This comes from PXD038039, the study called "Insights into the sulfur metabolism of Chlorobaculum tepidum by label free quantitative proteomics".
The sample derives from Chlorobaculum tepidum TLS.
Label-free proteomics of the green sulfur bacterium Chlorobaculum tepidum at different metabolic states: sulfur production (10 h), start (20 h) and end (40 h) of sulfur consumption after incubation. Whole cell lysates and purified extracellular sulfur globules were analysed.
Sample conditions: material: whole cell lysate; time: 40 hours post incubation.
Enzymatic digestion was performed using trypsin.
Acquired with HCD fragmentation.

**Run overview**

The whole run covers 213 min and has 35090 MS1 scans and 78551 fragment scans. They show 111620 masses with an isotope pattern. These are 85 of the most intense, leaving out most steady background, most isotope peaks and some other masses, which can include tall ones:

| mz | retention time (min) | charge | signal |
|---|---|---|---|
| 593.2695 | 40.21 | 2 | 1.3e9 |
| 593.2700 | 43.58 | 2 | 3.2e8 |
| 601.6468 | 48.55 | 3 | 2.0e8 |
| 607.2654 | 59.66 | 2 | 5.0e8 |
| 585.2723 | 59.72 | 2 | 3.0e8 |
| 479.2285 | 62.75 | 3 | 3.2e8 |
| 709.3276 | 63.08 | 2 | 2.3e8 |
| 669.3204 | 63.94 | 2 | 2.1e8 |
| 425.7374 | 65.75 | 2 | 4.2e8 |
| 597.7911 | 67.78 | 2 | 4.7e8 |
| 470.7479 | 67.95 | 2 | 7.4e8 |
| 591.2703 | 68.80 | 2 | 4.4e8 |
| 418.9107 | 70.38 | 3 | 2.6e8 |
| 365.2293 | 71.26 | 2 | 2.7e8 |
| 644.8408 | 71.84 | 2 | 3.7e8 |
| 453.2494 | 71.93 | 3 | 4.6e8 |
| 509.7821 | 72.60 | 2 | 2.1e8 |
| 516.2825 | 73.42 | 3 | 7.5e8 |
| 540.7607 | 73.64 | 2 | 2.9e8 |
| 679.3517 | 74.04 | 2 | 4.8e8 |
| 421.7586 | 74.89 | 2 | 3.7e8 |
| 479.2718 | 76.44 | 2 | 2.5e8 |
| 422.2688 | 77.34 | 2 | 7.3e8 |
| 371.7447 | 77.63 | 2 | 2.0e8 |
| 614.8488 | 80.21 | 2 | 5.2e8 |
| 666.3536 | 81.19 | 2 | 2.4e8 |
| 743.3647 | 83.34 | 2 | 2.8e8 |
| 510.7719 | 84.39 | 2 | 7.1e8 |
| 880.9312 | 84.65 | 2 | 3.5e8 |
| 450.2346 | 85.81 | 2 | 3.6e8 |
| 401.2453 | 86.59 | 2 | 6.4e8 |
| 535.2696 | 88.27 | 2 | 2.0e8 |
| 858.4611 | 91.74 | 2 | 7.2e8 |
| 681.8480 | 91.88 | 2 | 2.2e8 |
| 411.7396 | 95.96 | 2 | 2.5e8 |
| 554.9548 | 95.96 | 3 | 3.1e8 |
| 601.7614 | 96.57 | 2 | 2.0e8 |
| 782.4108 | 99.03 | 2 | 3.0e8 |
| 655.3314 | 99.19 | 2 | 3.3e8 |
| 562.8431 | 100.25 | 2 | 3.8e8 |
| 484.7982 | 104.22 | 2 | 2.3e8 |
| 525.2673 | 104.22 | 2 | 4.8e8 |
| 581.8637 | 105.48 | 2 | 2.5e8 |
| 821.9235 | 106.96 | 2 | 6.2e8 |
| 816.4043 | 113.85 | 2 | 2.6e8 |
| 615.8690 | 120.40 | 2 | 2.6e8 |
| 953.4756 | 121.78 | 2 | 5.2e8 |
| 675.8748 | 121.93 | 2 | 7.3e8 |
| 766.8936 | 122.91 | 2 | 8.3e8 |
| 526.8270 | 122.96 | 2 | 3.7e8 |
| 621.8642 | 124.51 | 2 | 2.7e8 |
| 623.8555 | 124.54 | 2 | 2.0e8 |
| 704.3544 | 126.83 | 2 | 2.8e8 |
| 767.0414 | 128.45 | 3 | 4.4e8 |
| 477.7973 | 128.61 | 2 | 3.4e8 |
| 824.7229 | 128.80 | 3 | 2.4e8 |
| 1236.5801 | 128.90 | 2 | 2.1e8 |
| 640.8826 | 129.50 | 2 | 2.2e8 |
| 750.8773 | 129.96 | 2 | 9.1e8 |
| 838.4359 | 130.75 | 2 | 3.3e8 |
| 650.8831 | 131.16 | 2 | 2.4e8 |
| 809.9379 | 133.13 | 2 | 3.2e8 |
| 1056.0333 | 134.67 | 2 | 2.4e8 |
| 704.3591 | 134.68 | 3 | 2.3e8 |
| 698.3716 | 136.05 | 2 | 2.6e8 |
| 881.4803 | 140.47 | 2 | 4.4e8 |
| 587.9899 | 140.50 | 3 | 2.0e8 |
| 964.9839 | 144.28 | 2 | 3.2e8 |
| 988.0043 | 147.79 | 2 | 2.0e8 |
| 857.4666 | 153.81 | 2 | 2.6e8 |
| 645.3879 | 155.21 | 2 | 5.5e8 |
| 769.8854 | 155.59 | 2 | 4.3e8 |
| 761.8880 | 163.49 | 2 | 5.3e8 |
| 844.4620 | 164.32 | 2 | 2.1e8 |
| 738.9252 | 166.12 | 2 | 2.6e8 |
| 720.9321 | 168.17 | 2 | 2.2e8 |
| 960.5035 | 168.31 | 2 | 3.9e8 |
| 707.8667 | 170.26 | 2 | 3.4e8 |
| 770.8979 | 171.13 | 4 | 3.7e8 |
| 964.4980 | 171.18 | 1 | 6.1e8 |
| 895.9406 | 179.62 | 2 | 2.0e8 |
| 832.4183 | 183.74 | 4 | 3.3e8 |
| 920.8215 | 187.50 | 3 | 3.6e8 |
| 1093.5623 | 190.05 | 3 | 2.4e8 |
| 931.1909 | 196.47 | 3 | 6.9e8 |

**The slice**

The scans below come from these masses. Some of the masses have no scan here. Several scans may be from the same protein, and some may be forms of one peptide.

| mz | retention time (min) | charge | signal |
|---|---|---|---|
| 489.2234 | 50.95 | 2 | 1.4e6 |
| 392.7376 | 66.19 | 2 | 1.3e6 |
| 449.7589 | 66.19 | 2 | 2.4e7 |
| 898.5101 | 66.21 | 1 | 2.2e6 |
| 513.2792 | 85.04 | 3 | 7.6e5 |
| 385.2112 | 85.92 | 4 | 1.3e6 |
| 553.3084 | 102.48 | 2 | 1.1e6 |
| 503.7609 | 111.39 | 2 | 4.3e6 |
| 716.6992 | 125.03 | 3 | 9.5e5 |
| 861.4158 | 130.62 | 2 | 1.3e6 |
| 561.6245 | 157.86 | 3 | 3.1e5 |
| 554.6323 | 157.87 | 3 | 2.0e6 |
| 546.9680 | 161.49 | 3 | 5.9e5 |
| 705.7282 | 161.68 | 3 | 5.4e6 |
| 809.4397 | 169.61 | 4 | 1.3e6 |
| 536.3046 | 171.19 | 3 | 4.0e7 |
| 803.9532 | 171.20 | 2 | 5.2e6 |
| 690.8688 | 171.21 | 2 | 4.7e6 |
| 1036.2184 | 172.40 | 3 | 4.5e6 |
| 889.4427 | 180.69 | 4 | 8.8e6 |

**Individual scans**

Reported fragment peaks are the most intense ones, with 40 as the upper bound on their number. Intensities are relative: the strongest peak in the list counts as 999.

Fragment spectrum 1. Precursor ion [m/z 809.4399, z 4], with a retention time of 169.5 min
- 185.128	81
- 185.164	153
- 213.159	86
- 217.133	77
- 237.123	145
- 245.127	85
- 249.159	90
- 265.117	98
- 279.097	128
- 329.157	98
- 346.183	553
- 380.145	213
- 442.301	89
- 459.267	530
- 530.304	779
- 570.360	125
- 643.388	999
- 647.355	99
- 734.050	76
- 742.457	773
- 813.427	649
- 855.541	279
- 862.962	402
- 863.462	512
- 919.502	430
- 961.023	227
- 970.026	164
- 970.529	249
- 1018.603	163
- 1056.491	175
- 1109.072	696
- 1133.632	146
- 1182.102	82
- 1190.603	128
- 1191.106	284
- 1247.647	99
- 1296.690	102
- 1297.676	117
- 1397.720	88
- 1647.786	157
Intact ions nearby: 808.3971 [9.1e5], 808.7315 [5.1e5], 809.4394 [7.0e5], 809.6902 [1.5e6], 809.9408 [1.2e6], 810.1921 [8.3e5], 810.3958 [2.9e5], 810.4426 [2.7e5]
Possible peptides: {"KVTIQPTERPGTTTDVLTYDYLVIALGNR": "98%"}
Marked peaks:
mz,ion
346.18,y3+
459.27,y4+
530.30,y5+
643.39,y6+
742.46,y7+
855.54,y8+
1018.60,y9+
1133.63,y10+
1296.69,y11+
442.30,b4+
570.36,b5+
813.43,b15++
862.96,b16++
919.50,b17++
970.03,b18++
1109.07,b20++
1190.60,b21++
329.16,y3-NH3+
961.02,b18-H2O++
185.13,internal-IA
185.16,internal-VL-CO
213.16,internal-VL
237.12,internal-TY-CO
265.12,internal-TY
279.10,internal-YD
380.15,internal-TYD
863.46,b16++ isotope
970.53,b18++ isotope
1191.11,b21++ isotope

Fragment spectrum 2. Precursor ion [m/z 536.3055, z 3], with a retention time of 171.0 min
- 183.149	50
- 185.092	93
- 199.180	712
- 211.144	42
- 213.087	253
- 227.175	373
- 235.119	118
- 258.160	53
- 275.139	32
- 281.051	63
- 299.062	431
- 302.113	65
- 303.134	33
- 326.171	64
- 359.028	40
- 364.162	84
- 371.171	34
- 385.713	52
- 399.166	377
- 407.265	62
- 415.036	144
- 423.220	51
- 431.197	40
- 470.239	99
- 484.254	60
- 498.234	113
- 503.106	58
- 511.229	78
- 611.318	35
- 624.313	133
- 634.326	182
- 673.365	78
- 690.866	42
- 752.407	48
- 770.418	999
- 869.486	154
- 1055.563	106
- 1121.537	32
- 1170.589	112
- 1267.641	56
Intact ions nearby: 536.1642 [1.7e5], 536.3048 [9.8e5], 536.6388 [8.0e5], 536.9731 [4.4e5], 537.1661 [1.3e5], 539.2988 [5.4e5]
Possible peptides: {"IILPDWVPHEFLK": "99%"}
Marked peaks:
mz,ion
407.27,y3+
673.37,y5+
770.42,y6+
385.71,y6++
869.49,y7+
1055.56,y8+
1170.59,y9+
1267.64,y10+
634.33,y10++
423.22,y10+++
690.87,y11++
227.18,b2+
752.41,y6-H2O+
199.18,a2+
183.15,internal-LP-CO
185.09,internal-PD-CO
211.14,internal-LP
213.09,internal-PD
235.12,internal-PH
302.11,internal-DW
326.17,internal-LPD
364.16,internal-PHE
399.17,internal-PDW
498.23,internal-PDWV
511.23,internal-PHEF
624.31,internal-PHEFL

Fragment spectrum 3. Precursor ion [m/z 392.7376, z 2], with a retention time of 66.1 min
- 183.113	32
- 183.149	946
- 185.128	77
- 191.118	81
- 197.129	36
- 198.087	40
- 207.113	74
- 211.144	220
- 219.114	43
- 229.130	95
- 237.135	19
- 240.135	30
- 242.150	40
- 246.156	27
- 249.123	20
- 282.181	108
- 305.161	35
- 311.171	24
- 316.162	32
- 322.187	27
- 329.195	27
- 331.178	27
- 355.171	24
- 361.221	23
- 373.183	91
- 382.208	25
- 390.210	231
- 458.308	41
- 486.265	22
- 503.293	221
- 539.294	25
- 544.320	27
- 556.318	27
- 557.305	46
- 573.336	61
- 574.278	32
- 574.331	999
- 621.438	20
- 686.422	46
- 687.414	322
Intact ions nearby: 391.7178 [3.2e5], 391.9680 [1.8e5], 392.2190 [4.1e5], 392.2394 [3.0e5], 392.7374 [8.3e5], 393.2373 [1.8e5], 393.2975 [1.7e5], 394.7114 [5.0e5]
Possible peptides: {"PIAIGSAR": "99%"}
Marked peaks:
mz,ion
246.16,y2+
390.21,y4+
503.29,y5+
574.33,y6+
687.41,y7+
211.14,b2+
282.18,b3+
229.13,y2-NH3+
316.16,y3-NH3+
373.18,y4-NH3+
486.27,y5-NH3+
556.32,y6-H2O+
557.31,y6-NH3+
183.15,a2+
185.13,internal-IA
242.15,internal-AIG

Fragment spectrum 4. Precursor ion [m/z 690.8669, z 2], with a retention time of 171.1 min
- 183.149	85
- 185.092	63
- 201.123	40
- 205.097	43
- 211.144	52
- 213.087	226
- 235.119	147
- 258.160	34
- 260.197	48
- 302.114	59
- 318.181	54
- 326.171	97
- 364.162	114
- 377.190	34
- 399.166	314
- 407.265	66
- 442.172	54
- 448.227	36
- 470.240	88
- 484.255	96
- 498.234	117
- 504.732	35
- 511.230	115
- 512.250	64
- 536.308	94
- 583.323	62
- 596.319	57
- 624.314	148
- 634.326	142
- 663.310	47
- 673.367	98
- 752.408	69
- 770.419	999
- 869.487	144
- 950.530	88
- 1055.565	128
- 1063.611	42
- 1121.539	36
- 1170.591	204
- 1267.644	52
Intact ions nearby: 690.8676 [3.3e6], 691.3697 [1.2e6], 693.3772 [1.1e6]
Compared with scan 2, the neutral mass is about 226.18 Da lighter. The two peak together, so the shorter may have broken off the longer in the ion source. The peaks in common include that scan's y3+, y5+, y6+, y7+, y8+, y9+, y10+ and y10++.
Possible peptides: {"LPDWVPHEFLK": "99%"}
Marked peaks:
mz,ion
260.20,y2+
407.27,y3+
536.31,y4+
673.37,y5+
770.42,y6+
869.49,y7+
1055.57,y8+
1170.59,y9+
1267.64,y10+
634.33,y10++
211.14,b2+
326.17,b3+
512.25,b4+
1121.54,b9+
752.41,y6-H2O+
183.15,a2+
484.26,a4+
185.09,internal-PD-CO
213.09,internal-PD
235.12,internal-PH
302.11,internal-DW
364.16,internal-PHE
399.17,internal-PDW
498.23,internal-PDWV
511.23,internal-PHEF
624.31,internal-PHEFL

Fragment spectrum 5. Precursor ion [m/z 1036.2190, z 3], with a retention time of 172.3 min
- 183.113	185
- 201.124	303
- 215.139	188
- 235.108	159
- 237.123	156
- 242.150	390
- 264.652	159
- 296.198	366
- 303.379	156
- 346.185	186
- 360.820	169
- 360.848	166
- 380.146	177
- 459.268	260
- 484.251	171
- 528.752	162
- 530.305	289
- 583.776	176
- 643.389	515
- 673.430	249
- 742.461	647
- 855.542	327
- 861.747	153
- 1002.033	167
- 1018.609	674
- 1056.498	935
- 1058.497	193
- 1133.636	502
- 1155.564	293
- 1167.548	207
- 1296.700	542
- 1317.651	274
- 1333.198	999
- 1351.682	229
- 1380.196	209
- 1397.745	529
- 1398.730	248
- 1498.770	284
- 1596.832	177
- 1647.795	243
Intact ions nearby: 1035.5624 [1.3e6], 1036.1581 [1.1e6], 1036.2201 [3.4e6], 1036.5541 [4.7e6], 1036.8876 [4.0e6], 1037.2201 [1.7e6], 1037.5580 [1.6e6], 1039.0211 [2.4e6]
Compared with scan 1, this peptide measures about 128.10 Da lighter. Recurring here: that scan's y4+, y5+, y6+, y7+, y8+, y9+, y10+ and y11+.
Possible peptides: {"VTIQPTERPGTTTDVLTYDYLVIALGNR": "90%"}
Marked peaks:
mz,ion
346.19,y3+
459.27,y4+
530.31,y5+
643.39,y6+
742.46,y7+
855.54,y8+
1018.61,y9+
1133.64,y10+
1296.70,y11+
1397.75,y12+
1333.20,y24++
201.12,b2+
1596.83,b15+
183.11,b2-H2O+
296.20,b3-H2O+
215.14,internal-TI
242.15,internal-IQ
380.15,internal-TYD
484.25,internal-PTER

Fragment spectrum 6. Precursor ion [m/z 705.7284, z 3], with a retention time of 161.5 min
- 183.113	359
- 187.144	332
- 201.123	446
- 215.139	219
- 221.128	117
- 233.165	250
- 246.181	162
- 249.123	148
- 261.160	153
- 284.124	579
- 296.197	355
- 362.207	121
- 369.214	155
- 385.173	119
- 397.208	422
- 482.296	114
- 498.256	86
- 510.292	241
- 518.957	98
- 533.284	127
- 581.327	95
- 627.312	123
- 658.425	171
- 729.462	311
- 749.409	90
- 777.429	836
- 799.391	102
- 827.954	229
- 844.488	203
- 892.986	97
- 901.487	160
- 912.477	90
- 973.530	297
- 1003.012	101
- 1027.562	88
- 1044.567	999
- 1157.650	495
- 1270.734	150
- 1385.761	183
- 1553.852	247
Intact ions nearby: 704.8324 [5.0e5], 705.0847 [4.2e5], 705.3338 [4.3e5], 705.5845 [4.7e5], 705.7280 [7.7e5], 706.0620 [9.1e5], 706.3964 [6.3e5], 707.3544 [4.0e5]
Possible peptides: {"VTIFTPADLIAEDAGKNIVK": "99%"}
Marked peaks:
mz,ion
246.18,y2+
658.43,y6+
729.46,y7+
844.49,y8+
973.53,y9+
1044.57,y10+
1157.65,y11+
1270.73,y12+
1385.76,y13+
1553.85,y15+
777.43,y15++
827.95,y16++
901.49,y17++
201.12,b2+
183.11,b2-H2O+
296.20,b3-H2O+
187.14,internal-TI-CO
215.14,internal-TI
221.13,internal-FT-CO
233.17,internal-IF-CO
249.12,internal-FT
261.16,internal-IF
284.12,internal-PAD
362.21,internal-TIF
385.17,internal-TPAD
397.21,internal-PADL
510.29,internal-PADLI
581.33,internal-PADLIA

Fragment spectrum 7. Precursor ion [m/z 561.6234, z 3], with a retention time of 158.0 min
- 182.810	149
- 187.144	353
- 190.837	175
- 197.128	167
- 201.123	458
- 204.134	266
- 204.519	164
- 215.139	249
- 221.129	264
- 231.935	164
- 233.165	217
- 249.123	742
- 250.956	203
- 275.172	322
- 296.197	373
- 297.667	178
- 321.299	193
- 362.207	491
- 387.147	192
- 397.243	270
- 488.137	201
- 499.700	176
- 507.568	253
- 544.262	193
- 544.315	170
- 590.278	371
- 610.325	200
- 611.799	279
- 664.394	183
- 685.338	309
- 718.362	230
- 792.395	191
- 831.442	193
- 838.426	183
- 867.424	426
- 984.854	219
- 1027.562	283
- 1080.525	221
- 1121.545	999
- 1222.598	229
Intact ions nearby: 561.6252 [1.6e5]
Relative to scan 6, the neutral mass is about 432.32 Da lighter. Shared peaks include that scan's b2+. Moved by the same mass, divided by the ion's charge: that scan's y15+ to 1121.55 (y11+ here), y16++ to 611.80 (y12++ here), y17++ to 685.34 (y13++ here).
Possible peptides: {"VTIFTPADLIAEDAGK plus a sodium ion in place of a proton (+21.982 Da), site not determined": "90%"}
Marked peaks:
mz,ion
204.13,y2+
275.17,y3+
590.28,y6+
1121.55,y11+
1222.60,y12+
611.80,y12++
685.34,y13++
792.40,y15++
201.12,b2+
867.42,b8+
296.20,b3-H2O+
544.32,b5-H2O+
362.21,internal-TIF

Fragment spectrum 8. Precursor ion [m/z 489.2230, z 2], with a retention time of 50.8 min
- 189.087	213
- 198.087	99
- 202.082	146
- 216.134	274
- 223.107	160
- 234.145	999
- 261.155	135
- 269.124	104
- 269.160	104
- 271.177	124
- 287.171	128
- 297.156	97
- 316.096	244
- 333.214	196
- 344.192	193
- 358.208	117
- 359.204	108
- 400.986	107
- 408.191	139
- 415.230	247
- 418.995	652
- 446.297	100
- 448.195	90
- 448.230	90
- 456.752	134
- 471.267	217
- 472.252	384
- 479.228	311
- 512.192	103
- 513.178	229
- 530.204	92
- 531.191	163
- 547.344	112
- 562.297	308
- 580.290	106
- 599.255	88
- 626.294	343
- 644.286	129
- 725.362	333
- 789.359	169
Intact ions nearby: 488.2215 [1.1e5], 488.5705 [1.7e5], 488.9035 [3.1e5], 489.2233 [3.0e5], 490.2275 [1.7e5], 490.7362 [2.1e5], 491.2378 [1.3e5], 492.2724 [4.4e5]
Possible peptides: {"TSYFAM[+15.9949]GGK": "99%"}
Marked peaks:
mz,ion
261.16,y3+
408.19,y4+
479.23,y5+
626.29,y6+
789.36,y7+
189.09,b2+
344.19,y4-CH4SO+
415.23,y5-CH4SO+
562.30,y6-CH4SO+
725.36,y7-CH4SO+

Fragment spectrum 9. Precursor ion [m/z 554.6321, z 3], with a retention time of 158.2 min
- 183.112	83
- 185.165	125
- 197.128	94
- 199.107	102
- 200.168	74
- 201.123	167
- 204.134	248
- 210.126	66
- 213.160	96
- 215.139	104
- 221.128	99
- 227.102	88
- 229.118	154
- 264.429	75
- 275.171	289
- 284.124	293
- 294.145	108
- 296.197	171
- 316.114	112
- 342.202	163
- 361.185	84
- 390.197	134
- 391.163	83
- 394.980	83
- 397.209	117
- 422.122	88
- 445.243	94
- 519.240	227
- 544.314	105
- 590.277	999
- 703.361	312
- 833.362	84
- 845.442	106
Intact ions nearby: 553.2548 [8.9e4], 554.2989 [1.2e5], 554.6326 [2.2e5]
Possible peptides: {"VTIFTPADLIAEDAGK selected as M+1": "99%"}
Marked peaks:
mz,ion
204.13,y2+
275.17,y3+
390.20,y4+
519.24,y5+
590.28,y6+
703.36,y7+
201.12,b2+
845.44,b8+
183.11,b2-H2O+
296.20,b3-H2O+
544.31,b5-H2O+
197.13,internal-TI-H2O
199.11,internal-TP
215.14,internal-TI
229.12,internal-DL
284.12,internal-PAD
316.11,internal-AED
342.20,internal-DLI
397.21,internal-PADL

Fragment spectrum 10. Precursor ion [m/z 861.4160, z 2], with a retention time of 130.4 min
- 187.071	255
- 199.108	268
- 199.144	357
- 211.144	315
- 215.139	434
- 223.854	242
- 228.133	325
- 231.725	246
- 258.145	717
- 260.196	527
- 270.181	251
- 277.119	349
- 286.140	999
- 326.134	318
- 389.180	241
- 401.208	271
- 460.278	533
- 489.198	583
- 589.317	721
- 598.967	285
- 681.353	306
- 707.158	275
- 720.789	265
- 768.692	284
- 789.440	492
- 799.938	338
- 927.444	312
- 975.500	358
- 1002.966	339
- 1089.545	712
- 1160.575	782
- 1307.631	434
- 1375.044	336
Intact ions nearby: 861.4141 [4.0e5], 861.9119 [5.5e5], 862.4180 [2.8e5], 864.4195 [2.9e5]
Possible peptides: {"DGIEFANGESIEAELK": "99%"}
Marked peaks:
mz,ion
260.20,y2+
460.28,y4+
589.32,y5+
789.44,y7+
975.50,y9+
1089.55,y10+
1160.58,y11+
1307.63,y12+
286.14,b3+
258.15,a3+
187.07,internal-GE
277.12,internal-EF

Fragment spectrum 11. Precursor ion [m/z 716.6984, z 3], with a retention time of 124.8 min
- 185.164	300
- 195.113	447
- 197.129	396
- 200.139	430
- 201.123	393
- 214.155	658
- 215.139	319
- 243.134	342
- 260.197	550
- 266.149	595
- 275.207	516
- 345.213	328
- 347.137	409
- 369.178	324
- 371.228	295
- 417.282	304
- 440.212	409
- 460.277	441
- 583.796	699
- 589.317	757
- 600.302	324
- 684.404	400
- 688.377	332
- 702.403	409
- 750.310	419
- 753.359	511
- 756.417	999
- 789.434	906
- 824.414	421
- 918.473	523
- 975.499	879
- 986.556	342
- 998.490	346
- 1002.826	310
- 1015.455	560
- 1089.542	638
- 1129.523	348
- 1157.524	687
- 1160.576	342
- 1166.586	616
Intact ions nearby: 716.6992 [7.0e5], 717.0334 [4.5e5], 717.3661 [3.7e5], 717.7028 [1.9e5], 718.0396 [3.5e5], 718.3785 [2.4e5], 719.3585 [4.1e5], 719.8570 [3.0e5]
Compared with scan 10, this peptide measures about 426.26 Da heavier. Recurring here: that scan's y2+, y4+, y5+, y7+, y9+, y10+ and y11+.
Possible peptides: {"QIGKDGIEFANGESIEAELK": "90%"}
Marked peaks:
mz,ion
260.20,y2+
460.28,y4+
589.32,y5+
702.40,y6+
789.43,y7+
918.47,y8+
975.50,y9+
1089.54,y10+
1160.58,y11+
371.23,y3-H2O+
824.41,b8-NH3+
214.16,a2+

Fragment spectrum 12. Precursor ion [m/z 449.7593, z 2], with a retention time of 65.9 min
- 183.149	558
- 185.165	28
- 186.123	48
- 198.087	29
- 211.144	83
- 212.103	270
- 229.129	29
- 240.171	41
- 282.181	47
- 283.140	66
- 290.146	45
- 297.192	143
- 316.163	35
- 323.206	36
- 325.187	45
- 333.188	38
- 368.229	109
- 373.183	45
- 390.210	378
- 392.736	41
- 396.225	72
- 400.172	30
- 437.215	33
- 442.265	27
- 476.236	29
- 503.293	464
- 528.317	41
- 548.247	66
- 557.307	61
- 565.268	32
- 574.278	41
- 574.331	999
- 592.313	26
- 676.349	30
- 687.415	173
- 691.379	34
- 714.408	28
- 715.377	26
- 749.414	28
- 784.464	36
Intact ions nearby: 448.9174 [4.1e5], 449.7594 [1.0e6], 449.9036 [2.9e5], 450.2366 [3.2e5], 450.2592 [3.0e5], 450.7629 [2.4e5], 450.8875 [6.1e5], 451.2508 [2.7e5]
Against scan 3, this peptide measures about 114.04 Da heavier. The two peak together, so the shorter may have broken off the longer in the ion source. Shared peaks include that scan's y4+, y5+, y6+ and y7+. Shifted by that mass: scan 3's b2+ to 325.19 (b4+ here), b3+ to 396.23 (b5+ here).
Possible peptides: {"GGPIAIGSAR": "99%"}
Marked peaks:
mz,ion
333.19,y3+
390.21,y4+
503.29,y5+
574.33,y6+
687.42,y7+
784.46,y8+
392.74,y8++
212.10,b3+
325.19,b4+
396.23,b5+
229.13,y2-NH3+
316.16,y3-NH3+
373.18,y4-NH3+
557.31,y6-NH3+
297.19,a4+
368.23,a5+
183.15,internal-PI-CO
211.14,internal-PI
282.18,internal-PIA

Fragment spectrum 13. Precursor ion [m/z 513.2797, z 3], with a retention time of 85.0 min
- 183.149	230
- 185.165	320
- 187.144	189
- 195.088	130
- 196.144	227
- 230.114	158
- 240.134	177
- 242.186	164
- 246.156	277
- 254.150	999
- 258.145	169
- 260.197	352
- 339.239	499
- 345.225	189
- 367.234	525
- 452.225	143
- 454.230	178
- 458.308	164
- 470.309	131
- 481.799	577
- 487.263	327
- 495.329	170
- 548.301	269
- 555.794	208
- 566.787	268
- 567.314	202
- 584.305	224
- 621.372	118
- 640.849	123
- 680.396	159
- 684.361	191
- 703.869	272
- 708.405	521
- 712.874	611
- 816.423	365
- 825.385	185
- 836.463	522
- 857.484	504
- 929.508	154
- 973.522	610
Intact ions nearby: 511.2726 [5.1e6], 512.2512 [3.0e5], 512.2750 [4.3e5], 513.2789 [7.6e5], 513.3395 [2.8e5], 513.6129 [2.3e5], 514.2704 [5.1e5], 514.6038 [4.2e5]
Possible peptides: {"LGSIGHHQSYIVAR": "99%"}
Marked peaks:
mz,ion
246.16,y2+
345.23,y3+
458.31,y4+
621.37,y5+
708.41,y6+
836.46,y7+
973.52,y8+
487.26,y8++
555.79,y9++
584.31,y10++
640.85,y11++
684.36,y12++
712.87,y13++
258.15,b3+
703.87,y13-H2O++
240.13,b3-H2O+

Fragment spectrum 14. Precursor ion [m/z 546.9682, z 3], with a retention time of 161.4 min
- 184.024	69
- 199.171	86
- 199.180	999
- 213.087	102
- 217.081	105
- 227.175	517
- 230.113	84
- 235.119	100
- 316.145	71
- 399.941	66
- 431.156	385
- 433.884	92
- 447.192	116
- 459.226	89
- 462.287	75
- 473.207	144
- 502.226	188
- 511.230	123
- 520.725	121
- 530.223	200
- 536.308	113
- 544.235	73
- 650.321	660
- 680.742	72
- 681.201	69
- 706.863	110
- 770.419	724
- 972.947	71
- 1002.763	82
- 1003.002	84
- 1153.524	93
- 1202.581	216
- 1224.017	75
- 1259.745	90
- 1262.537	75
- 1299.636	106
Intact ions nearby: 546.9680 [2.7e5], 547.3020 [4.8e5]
Possible peptides: {"IILPDW[+31.9898]VPHEFLK": "40%"}
Marked peaks:
mz,ion
536.31,y4+
1202.58,y9+
1299.64,y10+
650.32,y10++
433.88,y10+++
706.86,y11++
227.18,b2+
199.18,a2+
213.09,internal-PD
235.12,internal-PH
431.16,internal-PDW[+31.9898]
511.23,internal-PHEF
530.22,internal-PDW[+31.9898]V

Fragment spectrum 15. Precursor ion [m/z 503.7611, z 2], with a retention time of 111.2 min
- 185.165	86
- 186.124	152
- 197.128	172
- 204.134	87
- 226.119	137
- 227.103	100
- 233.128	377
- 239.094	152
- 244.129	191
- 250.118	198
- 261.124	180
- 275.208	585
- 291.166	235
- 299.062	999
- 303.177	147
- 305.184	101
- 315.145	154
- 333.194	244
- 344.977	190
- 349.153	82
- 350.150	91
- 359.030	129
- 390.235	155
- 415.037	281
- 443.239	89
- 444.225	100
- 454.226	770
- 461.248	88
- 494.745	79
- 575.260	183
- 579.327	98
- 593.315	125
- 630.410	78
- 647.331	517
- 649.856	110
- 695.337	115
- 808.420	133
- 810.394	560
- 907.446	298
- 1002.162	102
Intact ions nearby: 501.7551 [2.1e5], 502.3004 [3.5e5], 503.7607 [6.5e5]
Possible peptides: {"VPYWQWK": "99%"}
Marked peaks:
mz,ion
333.19,y2+
461.25,y3+
647.33,y4+
810.39,y5+
907.45,y6+
454.23,y6++
197.13,b2+
443.24,y3-H2O+
444.23,y3-NH3+
575.26,internal-PYWQ

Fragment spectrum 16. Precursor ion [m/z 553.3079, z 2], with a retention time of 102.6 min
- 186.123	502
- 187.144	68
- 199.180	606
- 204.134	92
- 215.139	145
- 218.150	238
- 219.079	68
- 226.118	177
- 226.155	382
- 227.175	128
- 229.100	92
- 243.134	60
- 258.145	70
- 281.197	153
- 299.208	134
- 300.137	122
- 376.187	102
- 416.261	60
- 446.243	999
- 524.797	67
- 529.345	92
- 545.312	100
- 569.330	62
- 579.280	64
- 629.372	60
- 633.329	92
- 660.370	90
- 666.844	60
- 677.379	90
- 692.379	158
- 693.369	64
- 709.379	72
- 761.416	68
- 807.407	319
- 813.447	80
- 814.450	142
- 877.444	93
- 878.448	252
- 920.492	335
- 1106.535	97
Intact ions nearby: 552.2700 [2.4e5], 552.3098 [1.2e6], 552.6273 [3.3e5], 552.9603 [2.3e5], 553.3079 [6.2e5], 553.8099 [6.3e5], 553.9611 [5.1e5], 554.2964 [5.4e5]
Possible peptides: {"GKLDFVPMAK": "99%"}
Marked peaks:
mz,ion
218.15,y2+
446.24,y4+
545.31,y5+
692.38,y6+
807.41,y7+
920.49,y8+
524.80,y9++
186.12,b2+
299.21,b3+
660.37,b6+
281.20,b3-H2O+
229.10,internal-PM
300.14,internal-PMA
376.19,internal-LDF

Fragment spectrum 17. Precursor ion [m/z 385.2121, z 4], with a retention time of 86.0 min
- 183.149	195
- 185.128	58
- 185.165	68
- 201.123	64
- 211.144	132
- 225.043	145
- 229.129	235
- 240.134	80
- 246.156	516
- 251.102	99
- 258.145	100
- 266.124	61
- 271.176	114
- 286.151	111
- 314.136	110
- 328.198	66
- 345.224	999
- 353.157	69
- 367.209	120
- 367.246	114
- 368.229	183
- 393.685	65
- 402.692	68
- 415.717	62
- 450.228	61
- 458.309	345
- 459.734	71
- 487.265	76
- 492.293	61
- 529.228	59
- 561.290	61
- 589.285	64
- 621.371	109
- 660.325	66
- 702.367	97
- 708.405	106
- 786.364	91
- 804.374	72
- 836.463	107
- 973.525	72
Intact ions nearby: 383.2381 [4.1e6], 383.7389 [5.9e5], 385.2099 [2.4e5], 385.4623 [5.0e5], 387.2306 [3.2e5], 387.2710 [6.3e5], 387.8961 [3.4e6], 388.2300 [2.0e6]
The same neutral mass as scan 13, in a different charge state. Shared peaks include scan 13's y2+, y3+, y4+, y5+, y6+, y7+, y8+ and y8++.
Possible peptides: {"LGSIGHHQSYIVAR": "99%"}
Marked peaks:
mz,ion
246.16,y2+
345.22,y3+
458.31,y4+
621.37,y5+
708.41,y6+
836.46,y7+
973.53,y8+
487.27,y8++
258.15,b3+
702.37,b7+
415.72,b8++
229.13,y2-NH3+
328.20,y3-NH3+
240.13,b3-H2O+
450.23,b9-H2O++
201.12,internal-SI
251.10,internal-SY
266.12,internal-HQ
353.16,internal-HQS

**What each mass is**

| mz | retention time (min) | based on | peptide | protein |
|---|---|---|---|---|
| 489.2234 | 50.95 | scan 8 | TSYFAM[+15.9949]GGK | Sulfide-quinone reductase, putative (Q8KE17) |
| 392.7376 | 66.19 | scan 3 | PIAIGSAR | Sulfide-quinone reductase, putative (Q8KE17) |
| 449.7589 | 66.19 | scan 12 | GGPIAIGSAR | Sulfide-quinone reductase, putative (Q8KE17) |
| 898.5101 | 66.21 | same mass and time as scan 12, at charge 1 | GGPIAIGSAR | Sulfide-quinone reductase, putative (Q8KE17) |
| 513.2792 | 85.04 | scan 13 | LGSIGHHQSYIVAR | Sulfide-quinone reductase, putative (Q8KE17) |
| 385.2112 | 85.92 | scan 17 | LGSIGHHQSYIVAR | Sulfide-quinone reductase, putative (Q8KE17) |
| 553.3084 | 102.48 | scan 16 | GKLDFVPMAK | Sulfide-quinone reductase, putative (Q8KE17) |
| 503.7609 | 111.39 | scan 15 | VPYWQWK | Sulfide-quinone reductase, putative (Q8KE17) |
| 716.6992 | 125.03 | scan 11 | QIGKDGIEFANGESIEAELK | Sulfide-quinone reductase, putative (Q8KE17) |
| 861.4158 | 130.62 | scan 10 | DGIEFANGESIEAELK | Sulfide-quinone reductase, putative (Q8KE17) |
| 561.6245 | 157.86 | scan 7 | VTIFTPADLIAEDAGK plus a sodium ion in place of a proton (+21.982 Da), site not determined | Sulfide-quinone reductase, putative (Q8KE17) |
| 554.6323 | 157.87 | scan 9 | VTIFTPADLIAEDAGK selected as M+1 | Sulfide-quinone reductase, putative (Q8KE17) |
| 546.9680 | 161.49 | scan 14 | IILPDW[+31.9898]VPHEFLK (only a guess) | Sulfide-quinone reductase, putative (Q8KE17), if the peptide is right |
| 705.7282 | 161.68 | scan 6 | VTIFTPADLIAEDAGKNIVK | Sulfide-quinone reductase, putative (Q8KE17) |
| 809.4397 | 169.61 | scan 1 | KVTIQPTERPGTTTDVLTYDYLVIALGNR | Sulfide-quinone reductase, putative (Q8KE17) |
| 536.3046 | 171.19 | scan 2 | IILPDWVPHEFLK | Sulfide-quinone reductase, putative (Q8KE17) |
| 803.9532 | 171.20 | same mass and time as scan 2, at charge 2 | IILPDWVPHEFLK | Sulfide-quinone reductase, putative (Q8KE17) |
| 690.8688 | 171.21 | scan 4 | LPDWVPHEFLK | Sulfide-quinone reductase, putative (Q8KE17) |
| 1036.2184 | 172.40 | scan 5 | VTIQPTERPGTTTDVLTYDYLVIALGNR | Sulfide-quinone reductase, putative (Q8KE17) |
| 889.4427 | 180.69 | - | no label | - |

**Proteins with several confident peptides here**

- Scans 1, 2, 3, 4, 5, 6, 7, 8, 9, 10, 11, 12, 13, 15, 16 and 17: 14 peptides of Sulfide-quinone reductase, putative (CT0876, Q8KE17). These scans cover residues 92-120, 156-165, 172-181, 210-229, 251-283, 322-335 and 400-415 of its 425 residues. Scan 14 may belong here too.